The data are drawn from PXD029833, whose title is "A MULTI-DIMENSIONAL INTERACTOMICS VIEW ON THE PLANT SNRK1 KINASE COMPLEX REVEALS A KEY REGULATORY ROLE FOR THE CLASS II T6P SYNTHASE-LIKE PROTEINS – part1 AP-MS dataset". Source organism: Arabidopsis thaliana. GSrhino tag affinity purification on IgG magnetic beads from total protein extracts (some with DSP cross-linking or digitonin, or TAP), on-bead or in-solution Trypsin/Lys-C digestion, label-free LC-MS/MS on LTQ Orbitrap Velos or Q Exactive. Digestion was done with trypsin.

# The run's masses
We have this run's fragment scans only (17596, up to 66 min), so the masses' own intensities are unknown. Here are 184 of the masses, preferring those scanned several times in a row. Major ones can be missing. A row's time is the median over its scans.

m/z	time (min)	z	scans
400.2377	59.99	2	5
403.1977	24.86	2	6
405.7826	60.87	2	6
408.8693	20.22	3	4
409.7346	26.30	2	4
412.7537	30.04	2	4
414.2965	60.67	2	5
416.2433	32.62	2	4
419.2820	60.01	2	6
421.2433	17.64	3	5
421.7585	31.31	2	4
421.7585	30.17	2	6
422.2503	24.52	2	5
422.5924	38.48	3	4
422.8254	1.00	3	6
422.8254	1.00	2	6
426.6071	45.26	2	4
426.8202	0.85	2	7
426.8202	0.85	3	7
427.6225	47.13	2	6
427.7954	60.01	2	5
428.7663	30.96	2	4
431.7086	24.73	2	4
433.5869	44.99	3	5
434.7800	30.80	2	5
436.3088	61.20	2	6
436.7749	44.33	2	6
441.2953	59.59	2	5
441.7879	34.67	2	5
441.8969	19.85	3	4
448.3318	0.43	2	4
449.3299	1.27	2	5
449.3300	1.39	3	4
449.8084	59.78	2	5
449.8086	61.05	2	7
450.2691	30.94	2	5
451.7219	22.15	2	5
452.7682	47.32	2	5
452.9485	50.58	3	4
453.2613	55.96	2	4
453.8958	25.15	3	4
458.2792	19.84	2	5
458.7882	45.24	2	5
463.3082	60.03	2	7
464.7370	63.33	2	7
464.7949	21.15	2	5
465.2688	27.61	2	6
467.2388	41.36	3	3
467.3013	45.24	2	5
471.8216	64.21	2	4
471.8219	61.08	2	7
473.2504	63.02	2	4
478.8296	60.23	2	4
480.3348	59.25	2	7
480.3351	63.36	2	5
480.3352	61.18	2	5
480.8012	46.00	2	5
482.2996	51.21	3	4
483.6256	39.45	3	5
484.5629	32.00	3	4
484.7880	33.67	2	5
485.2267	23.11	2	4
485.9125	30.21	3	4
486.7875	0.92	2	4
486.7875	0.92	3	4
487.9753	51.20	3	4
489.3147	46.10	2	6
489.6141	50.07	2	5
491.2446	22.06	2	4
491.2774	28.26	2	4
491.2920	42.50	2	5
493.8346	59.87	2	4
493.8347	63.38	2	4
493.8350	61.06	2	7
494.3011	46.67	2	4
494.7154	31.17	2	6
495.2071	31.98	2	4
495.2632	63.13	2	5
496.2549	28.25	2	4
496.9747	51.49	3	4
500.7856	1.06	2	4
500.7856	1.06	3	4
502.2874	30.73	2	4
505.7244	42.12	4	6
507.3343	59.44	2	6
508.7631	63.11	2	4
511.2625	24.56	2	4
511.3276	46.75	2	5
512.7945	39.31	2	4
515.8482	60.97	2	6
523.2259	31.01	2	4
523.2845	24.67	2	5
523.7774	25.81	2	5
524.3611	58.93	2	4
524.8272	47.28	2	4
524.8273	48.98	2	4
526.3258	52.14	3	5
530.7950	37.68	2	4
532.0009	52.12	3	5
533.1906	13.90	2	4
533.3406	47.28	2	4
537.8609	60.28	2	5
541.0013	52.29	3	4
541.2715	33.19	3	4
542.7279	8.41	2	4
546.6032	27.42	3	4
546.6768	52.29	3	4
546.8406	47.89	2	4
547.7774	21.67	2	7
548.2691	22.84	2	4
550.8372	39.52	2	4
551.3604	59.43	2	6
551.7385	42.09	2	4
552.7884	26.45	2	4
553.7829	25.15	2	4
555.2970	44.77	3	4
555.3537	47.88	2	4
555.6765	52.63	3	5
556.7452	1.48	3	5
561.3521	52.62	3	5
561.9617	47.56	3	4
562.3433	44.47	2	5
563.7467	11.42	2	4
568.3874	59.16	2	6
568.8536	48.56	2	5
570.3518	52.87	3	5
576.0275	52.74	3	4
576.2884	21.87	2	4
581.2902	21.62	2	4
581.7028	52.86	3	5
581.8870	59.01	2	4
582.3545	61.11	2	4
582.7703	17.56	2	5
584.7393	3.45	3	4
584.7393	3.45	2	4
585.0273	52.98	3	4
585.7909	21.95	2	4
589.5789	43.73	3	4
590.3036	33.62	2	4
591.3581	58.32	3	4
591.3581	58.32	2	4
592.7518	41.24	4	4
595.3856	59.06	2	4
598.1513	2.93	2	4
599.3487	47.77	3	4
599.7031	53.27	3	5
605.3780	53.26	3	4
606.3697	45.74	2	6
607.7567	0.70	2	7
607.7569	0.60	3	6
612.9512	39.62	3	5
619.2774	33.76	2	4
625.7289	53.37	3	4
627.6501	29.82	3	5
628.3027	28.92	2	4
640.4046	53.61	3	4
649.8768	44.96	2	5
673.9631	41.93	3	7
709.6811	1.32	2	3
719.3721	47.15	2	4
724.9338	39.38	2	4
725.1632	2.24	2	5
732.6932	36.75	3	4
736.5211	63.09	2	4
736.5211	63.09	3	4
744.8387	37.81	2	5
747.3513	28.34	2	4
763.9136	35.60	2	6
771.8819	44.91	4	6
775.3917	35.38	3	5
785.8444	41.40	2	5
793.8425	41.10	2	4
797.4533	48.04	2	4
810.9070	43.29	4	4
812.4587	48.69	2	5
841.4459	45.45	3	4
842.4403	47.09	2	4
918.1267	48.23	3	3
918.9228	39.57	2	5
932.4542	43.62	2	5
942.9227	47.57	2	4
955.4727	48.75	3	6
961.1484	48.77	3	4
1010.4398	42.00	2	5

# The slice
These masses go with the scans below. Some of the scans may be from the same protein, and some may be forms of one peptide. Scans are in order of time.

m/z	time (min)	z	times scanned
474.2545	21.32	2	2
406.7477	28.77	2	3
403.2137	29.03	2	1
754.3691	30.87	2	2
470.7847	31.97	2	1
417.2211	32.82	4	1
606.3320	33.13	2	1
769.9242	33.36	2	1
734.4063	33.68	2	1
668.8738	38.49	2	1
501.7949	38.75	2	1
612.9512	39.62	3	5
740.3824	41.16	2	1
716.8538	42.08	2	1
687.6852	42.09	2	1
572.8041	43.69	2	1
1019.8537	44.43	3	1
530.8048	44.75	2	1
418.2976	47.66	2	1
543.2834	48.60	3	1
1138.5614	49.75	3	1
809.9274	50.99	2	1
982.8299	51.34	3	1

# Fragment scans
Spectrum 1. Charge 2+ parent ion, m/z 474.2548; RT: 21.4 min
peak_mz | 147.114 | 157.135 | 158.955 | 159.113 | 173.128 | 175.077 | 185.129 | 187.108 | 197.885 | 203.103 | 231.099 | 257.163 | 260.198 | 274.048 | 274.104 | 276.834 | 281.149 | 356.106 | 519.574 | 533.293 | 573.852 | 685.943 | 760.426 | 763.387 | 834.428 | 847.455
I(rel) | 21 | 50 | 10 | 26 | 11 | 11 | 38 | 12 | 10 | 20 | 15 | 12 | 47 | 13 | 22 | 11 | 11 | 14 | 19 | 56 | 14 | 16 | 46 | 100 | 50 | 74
Match: LATETGDLK
Confidence in the match: secure
Protein: Uncharacterized protein (At4g27380, A0A178V2S0)
Annotation: 147.114 y1; 157.135 a2; 185.129 b2; 203.103 int TE-CO; 231.099 int TE; 260.198 y2; 274.104 int TGD; 533.293 y5; 763.387 y7; 834.428 y8

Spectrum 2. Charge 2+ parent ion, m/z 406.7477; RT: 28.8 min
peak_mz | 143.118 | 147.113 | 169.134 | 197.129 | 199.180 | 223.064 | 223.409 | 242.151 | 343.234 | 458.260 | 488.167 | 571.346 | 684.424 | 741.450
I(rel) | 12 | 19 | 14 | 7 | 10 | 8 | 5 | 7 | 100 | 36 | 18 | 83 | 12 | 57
Match: AGIIDPVK
Confidence in the match: secure
Protein: Chaperonin CPN60-like 2, mitochondrial (At3g13860, Q93ZM7)
Annotation: 147.113 y1; 169.134 int PV-CO; 197.129 int PV; 242.151 b3; 343.234 y3; 458.260 y4; 571.346 y5; 684.424 y6; 741.450 y7

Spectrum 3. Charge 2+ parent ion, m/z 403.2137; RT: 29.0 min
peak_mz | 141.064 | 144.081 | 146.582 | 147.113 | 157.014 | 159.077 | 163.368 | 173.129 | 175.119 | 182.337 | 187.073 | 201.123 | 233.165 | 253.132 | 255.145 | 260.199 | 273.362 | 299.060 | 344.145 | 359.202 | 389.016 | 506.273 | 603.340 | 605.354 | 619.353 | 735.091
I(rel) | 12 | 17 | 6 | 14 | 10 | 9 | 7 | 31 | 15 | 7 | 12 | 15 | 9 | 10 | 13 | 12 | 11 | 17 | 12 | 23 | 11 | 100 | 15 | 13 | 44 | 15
Match: GELFPSR
Confidence in the match: probable
Protein: Probable beta-1,3-galactosyltransferase 3 (B3GALT3, Q9ZV71)
Annotation: 159.077 a2; 175.119 y1; 187.073 b2; 359.202 y3; 506.273 y4; 619.353 y5

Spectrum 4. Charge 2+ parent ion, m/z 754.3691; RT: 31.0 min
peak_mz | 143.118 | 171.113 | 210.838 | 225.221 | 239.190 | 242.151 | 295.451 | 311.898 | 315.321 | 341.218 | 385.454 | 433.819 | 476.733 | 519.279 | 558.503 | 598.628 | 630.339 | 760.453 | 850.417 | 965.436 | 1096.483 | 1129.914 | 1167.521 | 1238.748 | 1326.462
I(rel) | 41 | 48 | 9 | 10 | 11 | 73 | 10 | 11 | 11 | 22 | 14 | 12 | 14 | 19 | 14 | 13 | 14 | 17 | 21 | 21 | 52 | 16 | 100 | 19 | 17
Match: AVAVAMDTTETGDVK
Confidence in the match: secure
Protein: Uncharacterized protein (At4g27380, A0A178V2S0)
Annotation: 143.118 a2; 171.113 b2; 242.151 b3; 341.218 b4; 519.279 y5; 850.417 y8; 965.436 y9; 1096.483 y10; 1167.521 y11

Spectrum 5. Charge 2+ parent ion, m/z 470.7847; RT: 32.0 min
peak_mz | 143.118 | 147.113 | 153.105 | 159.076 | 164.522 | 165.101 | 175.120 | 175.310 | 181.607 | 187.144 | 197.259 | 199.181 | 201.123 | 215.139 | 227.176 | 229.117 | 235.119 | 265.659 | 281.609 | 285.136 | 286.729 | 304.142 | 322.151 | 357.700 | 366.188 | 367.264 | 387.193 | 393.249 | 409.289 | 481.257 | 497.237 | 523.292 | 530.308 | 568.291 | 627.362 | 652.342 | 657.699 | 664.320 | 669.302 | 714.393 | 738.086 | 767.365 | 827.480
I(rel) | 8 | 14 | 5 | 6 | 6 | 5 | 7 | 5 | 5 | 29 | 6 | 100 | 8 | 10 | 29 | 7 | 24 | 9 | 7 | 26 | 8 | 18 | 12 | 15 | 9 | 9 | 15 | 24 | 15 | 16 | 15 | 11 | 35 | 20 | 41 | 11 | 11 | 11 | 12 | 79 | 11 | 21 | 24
Match: LLSPHFVK
Confidence in the match: secure
Protein: DM2 domain-containing protein (At3g03590, A0A384LAY0)
Annotation: 147.113 y1; 199.181 a2; 201.123 int LS; 227.176 b2; 235.119 int PH; 265.659 y4^2; 285.136 int HF; 304.142 int SPH-H2O; 322.151 int SPH; 357.700 y6^2; 393.249 y3; 481.257 int PHFV; 530.308 y4; 627.362 y5; 714.393 y6; 827.480 y7

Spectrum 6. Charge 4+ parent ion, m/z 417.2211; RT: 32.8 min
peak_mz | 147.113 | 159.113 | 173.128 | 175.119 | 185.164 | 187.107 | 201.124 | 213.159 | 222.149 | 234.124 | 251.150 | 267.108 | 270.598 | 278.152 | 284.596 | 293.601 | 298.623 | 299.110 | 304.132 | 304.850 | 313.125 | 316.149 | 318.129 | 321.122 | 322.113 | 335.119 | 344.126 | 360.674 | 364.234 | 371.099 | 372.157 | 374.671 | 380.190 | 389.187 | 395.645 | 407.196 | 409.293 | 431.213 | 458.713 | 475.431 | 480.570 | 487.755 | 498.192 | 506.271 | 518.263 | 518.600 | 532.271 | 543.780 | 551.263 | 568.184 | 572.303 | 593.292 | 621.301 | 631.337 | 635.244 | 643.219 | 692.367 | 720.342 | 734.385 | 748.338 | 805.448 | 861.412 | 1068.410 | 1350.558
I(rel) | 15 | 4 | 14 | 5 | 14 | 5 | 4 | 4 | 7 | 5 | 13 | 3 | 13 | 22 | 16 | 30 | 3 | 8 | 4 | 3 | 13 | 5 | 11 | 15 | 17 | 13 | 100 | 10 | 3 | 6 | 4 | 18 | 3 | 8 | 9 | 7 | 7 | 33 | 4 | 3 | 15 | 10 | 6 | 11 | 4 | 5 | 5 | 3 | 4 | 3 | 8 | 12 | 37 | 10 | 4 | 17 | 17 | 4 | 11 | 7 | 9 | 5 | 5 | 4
Match: LLHESSGHIVSVEMK
Confidence in the match: secure
Protein: Small nuclear ribonucleoprotein SmD3a (SMD3A, Q9S7E6)
Annotation: 147.113 y1; 278.152 y2; 316.149 int SVE; 364.234 b3; 380.190 int LHE; 389.187 y3-H2O; 407.196 y3; 431.213 b8^2; 480.570 y13^3; 487.755 b9^2; 506.271 y4; 518.263 y14^3; 518.600 y14^3 13C; 543.780 y10^2; 593.292 y5; 692.367 y6; 720.342 y13^2; 805.448 y7; 861.412 b8

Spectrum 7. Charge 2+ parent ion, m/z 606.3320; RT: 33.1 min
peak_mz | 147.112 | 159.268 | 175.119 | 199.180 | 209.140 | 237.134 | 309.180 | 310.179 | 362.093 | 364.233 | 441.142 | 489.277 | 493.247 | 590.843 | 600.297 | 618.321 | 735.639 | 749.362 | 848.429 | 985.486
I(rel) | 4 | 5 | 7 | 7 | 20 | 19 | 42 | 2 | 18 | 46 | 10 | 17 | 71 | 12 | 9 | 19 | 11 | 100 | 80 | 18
Match: LLHVMEGVSAR
Confidence in the match: secure
Protein: AT5G14540 protein (At5g14540, B9DHK3)
Annotation: 175.119 y1; 199.180 a2; 209.140 int HV-CO; 237.134 int HV; 364.233 b3; 489.277 y5; 493.247 y9^2; 618.321 y6; 749.362 y7; 848.429 y8; 985.486 y9

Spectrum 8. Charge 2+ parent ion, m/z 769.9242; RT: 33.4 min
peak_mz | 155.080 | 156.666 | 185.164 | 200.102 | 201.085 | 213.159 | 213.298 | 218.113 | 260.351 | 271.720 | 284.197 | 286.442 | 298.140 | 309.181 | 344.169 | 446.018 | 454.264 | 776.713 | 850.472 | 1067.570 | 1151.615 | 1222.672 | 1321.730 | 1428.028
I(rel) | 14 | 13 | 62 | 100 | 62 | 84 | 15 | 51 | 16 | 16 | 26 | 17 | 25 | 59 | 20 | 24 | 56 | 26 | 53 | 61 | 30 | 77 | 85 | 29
Match: IVATSPVKEPEAVQA
Confidence in the match: probable
Protein: Ribosomal protein L25/Gln-tRNA synthetase, anti-codon-binding domain-containing protein (MUD21.12, Q9FKZ4)
Annotation: 185.164 a2; 200.102 y2-H2O; 201.085 y2-NH3; 213.159 b2; 218.113 y2; 284.197 b3; 298.140 int PEA; 454.264 b5-H2O; 1067.570 y10; 1151.615 b11; 1222.672 b12; 1321.730 b13

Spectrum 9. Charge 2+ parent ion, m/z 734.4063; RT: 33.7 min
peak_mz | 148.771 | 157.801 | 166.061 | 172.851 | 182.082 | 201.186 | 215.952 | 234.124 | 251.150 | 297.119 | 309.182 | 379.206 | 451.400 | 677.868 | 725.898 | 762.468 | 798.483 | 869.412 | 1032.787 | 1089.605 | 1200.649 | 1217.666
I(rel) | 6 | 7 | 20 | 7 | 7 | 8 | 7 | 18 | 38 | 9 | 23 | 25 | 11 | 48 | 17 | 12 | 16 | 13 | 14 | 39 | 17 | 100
Match: IHQYQTIQAIPR
Confidence in the match: probable
Protein: Ribosomal protein L25/Gln-tRNA synthetase, anti-codon-binding domain-containing protein (MUD21.12, Q9FKZ4)
Annotation: 251.150 b2; 379.206 b3; 677.868 y11^2; 725.898 parent-NH3^2; 798.483 y7; 1089.605 y9; 1217.666 y10

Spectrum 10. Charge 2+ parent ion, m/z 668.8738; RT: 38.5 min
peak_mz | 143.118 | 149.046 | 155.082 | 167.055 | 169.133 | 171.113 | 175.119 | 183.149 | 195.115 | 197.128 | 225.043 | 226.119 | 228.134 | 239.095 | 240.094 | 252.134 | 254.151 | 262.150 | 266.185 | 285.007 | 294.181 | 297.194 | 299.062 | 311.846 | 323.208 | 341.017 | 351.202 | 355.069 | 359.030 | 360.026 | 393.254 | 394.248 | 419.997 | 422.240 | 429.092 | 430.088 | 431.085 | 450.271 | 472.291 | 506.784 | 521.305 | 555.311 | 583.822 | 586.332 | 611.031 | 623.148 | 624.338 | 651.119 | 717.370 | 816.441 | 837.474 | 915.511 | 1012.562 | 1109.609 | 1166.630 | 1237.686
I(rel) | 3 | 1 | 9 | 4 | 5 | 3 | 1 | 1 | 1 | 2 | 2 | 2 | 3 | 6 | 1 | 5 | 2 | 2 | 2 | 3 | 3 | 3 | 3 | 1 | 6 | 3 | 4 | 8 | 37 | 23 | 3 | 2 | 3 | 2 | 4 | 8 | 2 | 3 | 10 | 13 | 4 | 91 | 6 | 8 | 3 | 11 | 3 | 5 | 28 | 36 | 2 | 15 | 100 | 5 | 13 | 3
Match: VAGPPVVMNPISR
Confidence in the match: secure
Protein: AT0ZI1 protein (ATOZI1, Q38842)
Annotation: 143.118 a2; 155.082 int GP; 169.133 int PV-CO; 171.113 b2; 175.119 y1; 195.115 int PP; 197.128 int PV; 226.119 int AGP; 228.134 b3; 252.134 int GPP; 262.150 y2; 294.181 int PPV; 351.202 int GPPV; 394.248 a5; 422.240 b5; 472.291 y4; 506.784 y9^2; 521.305 b6; 555.311 y10^2; 583.822 y11^2; 586.332 y5; 717.370 y6; 816.441 y7; 915.511 y8; 1012.562 y9; 1109.609 y10; 1166.630 y11; 1237.686 y12

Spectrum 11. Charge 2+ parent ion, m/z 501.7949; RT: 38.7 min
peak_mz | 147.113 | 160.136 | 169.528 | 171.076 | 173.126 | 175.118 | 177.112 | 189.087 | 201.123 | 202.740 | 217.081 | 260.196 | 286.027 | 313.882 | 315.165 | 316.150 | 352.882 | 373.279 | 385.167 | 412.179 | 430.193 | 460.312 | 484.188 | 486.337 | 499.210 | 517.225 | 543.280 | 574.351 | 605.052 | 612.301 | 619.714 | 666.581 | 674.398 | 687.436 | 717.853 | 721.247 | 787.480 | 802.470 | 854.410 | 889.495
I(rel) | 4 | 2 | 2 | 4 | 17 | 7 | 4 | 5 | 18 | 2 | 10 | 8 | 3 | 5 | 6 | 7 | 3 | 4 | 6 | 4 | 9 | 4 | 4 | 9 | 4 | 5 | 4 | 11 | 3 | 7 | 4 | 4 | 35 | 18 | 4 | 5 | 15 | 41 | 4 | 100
Match: ISDINSLLK
Confidence in the match: secure
Protein: Chaperonin CPN60-like 2, mitochondrial (At3g13860, Q93ZM7)
Annotation: 147.113 y1; 173.126 a2; 201.123 b2; 260.196 y2; 315.165 int INS; 316.150 b3; 373.279 y3; 430.193 int SDIN; 460.312 y4; 543.280 b5; 574.351 y5; 612.301 b6-H2O; 687.436 y6; 802.470 y7; 889.495 y8

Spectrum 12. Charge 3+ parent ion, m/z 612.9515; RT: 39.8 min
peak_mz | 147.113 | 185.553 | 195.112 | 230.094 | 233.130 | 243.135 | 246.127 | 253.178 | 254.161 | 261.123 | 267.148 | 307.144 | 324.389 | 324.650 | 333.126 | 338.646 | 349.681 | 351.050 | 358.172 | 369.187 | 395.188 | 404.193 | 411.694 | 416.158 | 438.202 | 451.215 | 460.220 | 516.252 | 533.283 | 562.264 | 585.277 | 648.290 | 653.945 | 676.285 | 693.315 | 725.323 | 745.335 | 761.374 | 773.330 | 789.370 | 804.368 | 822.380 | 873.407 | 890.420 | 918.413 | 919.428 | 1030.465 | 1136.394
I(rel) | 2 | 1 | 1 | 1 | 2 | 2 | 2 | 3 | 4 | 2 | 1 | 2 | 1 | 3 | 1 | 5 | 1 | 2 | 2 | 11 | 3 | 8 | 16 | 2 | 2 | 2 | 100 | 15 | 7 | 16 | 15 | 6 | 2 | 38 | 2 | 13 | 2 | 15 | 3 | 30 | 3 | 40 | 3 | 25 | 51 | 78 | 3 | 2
Match: not identified

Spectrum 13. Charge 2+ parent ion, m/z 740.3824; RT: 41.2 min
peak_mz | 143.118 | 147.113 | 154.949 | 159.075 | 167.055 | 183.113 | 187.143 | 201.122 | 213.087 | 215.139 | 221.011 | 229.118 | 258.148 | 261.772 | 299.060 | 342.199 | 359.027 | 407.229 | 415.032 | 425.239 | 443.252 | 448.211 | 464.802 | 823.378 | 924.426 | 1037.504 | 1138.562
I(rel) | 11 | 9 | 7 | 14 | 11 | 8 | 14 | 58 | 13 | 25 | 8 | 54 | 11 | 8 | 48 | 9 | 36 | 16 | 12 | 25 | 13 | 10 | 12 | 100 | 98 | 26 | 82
Match: EVITLTPETFSDK
Confidence in the match: secure
Protein: Protein disulfide-isomerase 5-1 (PDIL5-1, Q8GYD1)
Annotation: 147.113 y1; 187.143 int IT-CO; 201.122 a2; 215.139 int IT; 229.118 b2; 342.199 b3; 425.239 b4-H2O; 443.252 b4; 823.378 y7; 924.426 y8; 1037.504 y9; 1138.562 y10

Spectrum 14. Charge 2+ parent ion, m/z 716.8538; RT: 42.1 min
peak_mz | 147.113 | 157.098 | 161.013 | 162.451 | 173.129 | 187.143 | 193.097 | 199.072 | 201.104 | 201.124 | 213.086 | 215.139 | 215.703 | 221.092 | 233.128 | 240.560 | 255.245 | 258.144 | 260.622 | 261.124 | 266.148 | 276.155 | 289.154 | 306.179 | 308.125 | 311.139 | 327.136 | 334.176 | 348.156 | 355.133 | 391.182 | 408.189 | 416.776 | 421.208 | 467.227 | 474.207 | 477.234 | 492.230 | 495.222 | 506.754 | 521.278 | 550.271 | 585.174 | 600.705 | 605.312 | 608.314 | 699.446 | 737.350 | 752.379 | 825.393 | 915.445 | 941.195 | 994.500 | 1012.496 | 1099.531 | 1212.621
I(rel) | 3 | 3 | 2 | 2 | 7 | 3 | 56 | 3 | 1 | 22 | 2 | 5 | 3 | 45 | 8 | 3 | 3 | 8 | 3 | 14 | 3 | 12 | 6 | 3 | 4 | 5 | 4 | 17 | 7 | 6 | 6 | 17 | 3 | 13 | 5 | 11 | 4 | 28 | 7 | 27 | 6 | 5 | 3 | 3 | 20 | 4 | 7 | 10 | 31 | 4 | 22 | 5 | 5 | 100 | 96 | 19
Match: GYISPYFITDEK
Confidence in the match: secure
Protein: Chaperonin CPN60-like 2, mitochondrial (At3g13860, Q93ZM7)
Annotation: 147.113 y1; 173.129 int IS-CO; 187.143 int IT-CO; 193.097 a2; 201.124 int IS; 215.139 int IT; 221.092 b2; 233.128 int PY-CO; 258.144 y2-H2O; 261.124 int PY; 276.155 y2; 306.179 a3; 311.139 int YF; 334.176 b3; 348.156 int SPY; 391.182 y3; 408.189 int PYF; 421.208 b4; 477.234 int FITD; 492.230 y4; 495.222 int SPYF; 506.754 y8^2; 521.278 int PYFI; 550.271 y9^2; 605.312 y5; 737.350 int PYFITD; 752.379 y6; 915.445 y7; 1012.496 y8; 1099.531 y9; 1212.621 y10

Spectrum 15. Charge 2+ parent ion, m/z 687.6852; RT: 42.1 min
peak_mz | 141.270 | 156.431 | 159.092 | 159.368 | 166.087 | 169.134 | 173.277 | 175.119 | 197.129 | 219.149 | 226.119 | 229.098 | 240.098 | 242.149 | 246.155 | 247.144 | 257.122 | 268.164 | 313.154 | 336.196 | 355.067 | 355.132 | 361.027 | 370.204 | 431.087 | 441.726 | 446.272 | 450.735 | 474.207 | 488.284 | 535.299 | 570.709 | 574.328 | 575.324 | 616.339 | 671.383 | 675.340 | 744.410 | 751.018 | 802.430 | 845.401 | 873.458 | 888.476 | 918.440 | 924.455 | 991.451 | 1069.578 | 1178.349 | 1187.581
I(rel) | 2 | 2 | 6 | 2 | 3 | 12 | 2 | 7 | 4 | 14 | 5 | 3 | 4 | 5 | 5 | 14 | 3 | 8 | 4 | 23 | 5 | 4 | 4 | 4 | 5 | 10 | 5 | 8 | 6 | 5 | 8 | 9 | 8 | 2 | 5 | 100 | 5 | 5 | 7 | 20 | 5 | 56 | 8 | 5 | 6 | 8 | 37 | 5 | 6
Match: none found

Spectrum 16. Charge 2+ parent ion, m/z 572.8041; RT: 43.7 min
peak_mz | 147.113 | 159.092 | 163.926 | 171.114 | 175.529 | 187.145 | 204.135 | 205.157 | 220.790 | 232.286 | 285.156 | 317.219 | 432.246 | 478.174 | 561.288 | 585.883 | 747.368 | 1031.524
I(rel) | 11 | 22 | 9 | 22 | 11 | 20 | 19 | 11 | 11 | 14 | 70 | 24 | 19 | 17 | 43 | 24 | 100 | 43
Match: LGNLWEDLGK
Confidence in the match: secure
Protein: Protein disulfide-isomerase 5-1 (PDIL5-1, Q8GYD1)
Annotation: 147.113 y1; 159.092 imm(W); 171.114 b2; 204.135 y2; 285.156 b3; 317.219 y3; 432.246 y4; 561.288 y5; 747.368 y6; 1031.524 y9

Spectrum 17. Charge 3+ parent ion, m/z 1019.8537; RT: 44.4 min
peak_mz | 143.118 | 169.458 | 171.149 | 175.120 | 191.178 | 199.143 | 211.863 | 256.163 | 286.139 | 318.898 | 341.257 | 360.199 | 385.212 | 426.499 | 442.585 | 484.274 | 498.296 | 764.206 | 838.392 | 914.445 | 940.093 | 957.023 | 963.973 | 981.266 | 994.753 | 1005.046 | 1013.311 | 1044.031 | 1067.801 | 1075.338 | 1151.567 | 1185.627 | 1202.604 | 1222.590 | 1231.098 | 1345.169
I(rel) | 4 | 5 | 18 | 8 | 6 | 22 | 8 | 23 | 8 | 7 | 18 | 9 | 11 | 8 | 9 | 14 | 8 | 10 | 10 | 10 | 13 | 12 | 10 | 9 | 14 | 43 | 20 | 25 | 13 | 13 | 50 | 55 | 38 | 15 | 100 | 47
Match: VVGIDLGTTN[Deamidated]SAVAAMEGGKPTIVTNAEGQR
Confidence in the match: favoured
Protein: Heat shock 70 kDa protein 6, chloroplastic (HSP70-6, Q9STW6) (or a close relative), if the peptide is right
Annotation: 171.149 a2; 175.120 y1; 199.143 b2; 256.163 b3; 286.139 int GID; 360.199 y3; 484.274 b5; 1044.031 y21^2; 1185.627 y11; 1202.604 y24^2; 1222.590 y25-NH3^2; 1231.098 y25^2; 1345.169 y27^2

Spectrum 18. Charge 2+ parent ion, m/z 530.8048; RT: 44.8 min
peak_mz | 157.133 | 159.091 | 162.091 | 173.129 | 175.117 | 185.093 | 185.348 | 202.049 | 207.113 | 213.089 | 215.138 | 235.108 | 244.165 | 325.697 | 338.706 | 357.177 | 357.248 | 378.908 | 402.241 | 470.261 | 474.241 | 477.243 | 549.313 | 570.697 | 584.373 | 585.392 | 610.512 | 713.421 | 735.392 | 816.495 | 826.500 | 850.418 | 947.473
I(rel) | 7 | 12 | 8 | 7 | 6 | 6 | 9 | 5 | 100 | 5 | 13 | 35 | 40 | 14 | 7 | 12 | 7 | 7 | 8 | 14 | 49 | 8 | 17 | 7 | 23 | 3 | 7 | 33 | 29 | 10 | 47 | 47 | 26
Match: SFLELNLPK
Confidence in the match: secure
Protein: Nucleolar protein 56 (At1g56110, A0A178WNA8)
Annotation: 207.113 a2; 235.108 b2; 244.165 y2; 357.177 int ELN; 357.248 y3; 470.261 int LELN; 477.243 b4; 584.373 y5; 713.421 y6; 826.500 y7

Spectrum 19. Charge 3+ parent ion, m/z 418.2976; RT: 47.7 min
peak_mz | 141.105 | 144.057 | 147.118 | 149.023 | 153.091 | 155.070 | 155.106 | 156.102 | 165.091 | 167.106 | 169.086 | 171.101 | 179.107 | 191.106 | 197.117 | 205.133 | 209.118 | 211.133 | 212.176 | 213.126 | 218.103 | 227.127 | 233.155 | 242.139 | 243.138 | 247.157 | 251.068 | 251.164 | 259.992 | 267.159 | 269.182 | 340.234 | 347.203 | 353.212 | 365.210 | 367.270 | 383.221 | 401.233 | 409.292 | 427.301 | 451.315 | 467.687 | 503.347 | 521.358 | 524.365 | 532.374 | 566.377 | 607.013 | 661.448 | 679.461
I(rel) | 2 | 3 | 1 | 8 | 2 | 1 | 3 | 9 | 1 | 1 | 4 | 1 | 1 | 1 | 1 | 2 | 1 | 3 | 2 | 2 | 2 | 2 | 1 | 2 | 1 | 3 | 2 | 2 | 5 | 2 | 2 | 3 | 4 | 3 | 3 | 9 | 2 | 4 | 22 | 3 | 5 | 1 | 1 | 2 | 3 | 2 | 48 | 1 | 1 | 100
Match: no reliable match

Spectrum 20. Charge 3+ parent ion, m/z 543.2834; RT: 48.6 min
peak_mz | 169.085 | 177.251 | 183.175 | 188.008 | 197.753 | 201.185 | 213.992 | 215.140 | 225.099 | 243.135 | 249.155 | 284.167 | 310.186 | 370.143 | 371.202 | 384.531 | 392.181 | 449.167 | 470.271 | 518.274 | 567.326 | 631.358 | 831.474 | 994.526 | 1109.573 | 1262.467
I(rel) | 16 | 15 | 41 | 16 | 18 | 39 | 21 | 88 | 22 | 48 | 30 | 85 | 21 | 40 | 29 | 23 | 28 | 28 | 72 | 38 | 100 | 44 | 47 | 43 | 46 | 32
Match: IELYDYSLLFSHK
Confidence in the match: secure
Protein: hypothetical protein (At4g37660, A0A7G2F6S5)
Annotation: 215.140 a2; 225.099 int SH; 243.135 b2; 284.167 y2; 371.202 y3; 392.181 int LYD; 518.274 y4; 631.358 y5; 831.474 y7; 994.526 y8; 1109.573 y9

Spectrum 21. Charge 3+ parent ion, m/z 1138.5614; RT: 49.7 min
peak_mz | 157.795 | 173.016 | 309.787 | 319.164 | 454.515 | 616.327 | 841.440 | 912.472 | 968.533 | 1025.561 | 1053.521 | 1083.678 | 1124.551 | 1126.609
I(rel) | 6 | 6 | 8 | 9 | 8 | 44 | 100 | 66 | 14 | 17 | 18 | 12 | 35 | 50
Match: HTGAGILSMANAGPNTN[Deamidated]GSQFFITLAPQPSLDGK
Confidence in the match: uncertain
Runners-up: HTGAGILSMANAGPN[Deamidated]TNGSQFFITLAPQPSLDGK (outside chance)
Protein: Peptidyl-prolyl cis-trans isomerase CYP18-2 (CYP18-2, Q9SIH1), if the peptide is right
Annotation (first sequence): 319.164 y3; 616.327 y6; 841.440 y8; 912.472 y9; 1025.561 y10; 1053.521 b11; 1124.551 b12; 1126.609 y11

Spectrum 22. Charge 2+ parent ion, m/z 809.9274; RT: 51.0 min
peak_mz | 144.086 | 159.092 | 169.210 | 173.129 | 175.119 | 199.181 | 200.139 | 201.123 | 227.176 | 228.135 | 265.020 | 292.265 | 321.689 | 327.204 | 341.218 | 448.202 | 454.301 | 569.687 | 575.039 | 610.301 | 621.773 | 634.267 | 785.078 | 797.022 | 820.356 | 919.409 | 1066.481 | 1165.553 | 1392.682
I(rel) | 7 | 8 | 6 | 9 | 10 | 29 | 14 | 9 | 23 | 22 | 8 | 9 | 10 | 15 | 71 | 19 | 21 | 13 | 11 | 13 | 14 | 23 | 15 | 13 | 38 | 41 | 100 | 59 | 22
Match: ILNLVFVWADDGEK
Confidence in the match: secure
Protein: Ribosomal protein L25/Gln-tRNA synthetase, anti-codon-binding domain-containing protein (MUD21.12, Q9FKZ4)
Annotation: 159.092 imm(W); 199.181 a2; 200.139 int LN-CO; 227.176 b2; 228.135 int LN; 327.204 int NLV; 341.218 b3; 448.202 y4; 454.301 b4; 634.267 y6; 820.356 y7; 919.409 y8; 1066.481 y9; 1165.553 y10; 1392.682 y12

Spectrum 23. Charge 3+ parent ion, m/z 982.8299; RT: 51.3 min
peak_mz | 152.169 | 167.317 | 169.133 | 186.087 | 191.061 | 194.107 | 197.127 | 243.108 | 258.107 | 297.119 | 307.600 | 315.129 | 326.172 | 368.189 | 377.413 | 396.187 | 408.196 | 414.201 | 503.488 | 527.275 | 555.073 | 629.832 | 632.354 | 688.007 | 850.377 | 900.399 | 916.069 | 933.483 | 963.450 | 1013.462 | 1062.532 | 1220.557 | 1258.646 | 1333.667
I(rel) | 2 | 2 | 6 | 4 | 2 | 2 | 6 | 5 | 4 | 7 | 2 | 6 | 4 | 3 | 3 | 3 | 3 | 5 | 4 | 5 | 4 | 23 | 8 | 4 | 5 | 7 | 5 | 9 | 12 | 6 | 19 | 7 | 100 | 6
Match: unassigned

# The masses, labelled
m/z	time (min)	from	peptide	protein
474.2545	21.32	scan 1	LATETGDLK	Uncharacterized protein (A0A178V2S0)
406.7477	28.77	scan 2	AGIIDPVK	At3g13860
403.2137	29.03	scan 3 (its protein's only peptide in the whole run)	GELFPSR	B3GALT3 (rests on one peptide)
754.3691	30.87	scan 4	AVAVAMDTTETGDVK	Uncharacterized protein (A0A178V2S0)
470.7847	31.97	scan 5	LLSPHFVK	DM2 domain-containing protein (A0A384LAY0)
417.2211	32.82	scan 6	LLHESSGHIVSVEMK	SMD3A
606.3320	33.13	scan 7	LLHVMEGVSAR	AT5G14540 protein (B9DHK3)
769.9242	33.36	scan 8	IVATSPVKEPEAVQA	MUD21.12
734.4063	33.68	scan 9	IHQYQTIQAIPR	MUD21.12
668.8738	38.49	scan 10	VAGPPVVMNPISR	ATOZI1
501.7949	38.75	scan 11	ISDINSLLK	At3g13860
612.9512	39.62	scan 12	unknown	-
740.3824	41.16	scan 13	EVITLTPETFSDK	PDIL5-1
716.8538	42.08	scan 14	GYISPYFITDEK	At3g13860
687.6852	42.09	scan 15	unknown	-
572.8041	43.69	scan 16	LGNLWEDLGK	PDIL5-1
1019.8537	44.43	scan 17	VVGIDLGTTN[Deamidated]SAVAAMEGGKPTIVTNAEGQR (uncertain)	HSP70-6 (or a close relative), if the peptide is right
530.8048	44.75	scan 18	SFLELNLPK	Nucleolar protein 56 (A0A178WNA8)
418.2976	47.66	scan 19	unknown	-
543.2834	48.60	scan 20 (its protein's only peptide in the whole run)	IELYDYSLLFSHK	hypothetical protein (A0A7G2F6S5) (rests on one peptide)
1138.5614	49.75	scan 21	HTGAGILSMANAGPNTN[Deamidated]GSQFFITLAPQPSLDGK (only a guess)	CYP18-2, if the peptide is right
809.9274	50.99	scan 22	ILNLVFVWADDGEK	MUD21.12
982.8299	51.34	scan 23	unknown	-

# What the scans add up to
- Scans 1 and 4: 2 peptides of Uncharacterized protein (At4g27380, A0A178V2S0). These scans cover residues 69-92 of its 156 residues.
- Scans 2, 11 and 14: 3 peptides of Chaperonin CPN60-like 2, mitochondrial (At3g13860, Q93ZM7). These scans cover residues 228-239, 257-265 and 522-529 of its 572 residues.
- Scans 8, 9 and 22: 3 peptides of Ribosomal protein L25/Gln-tRNA synthetase, anti-codon-binding domain-containing protein (MUD21.12, Q9FKZ4). These scans cover residues 30-41, 140-153 and 235-249 of its 249 residues.
- Scans 13 and 16: 2 peptides of Protein disulfide-isomerase 5-1 (PDIL5-1, Q8GYD1). These scans cover residues 26-38 and 61-70 of its 146 residues.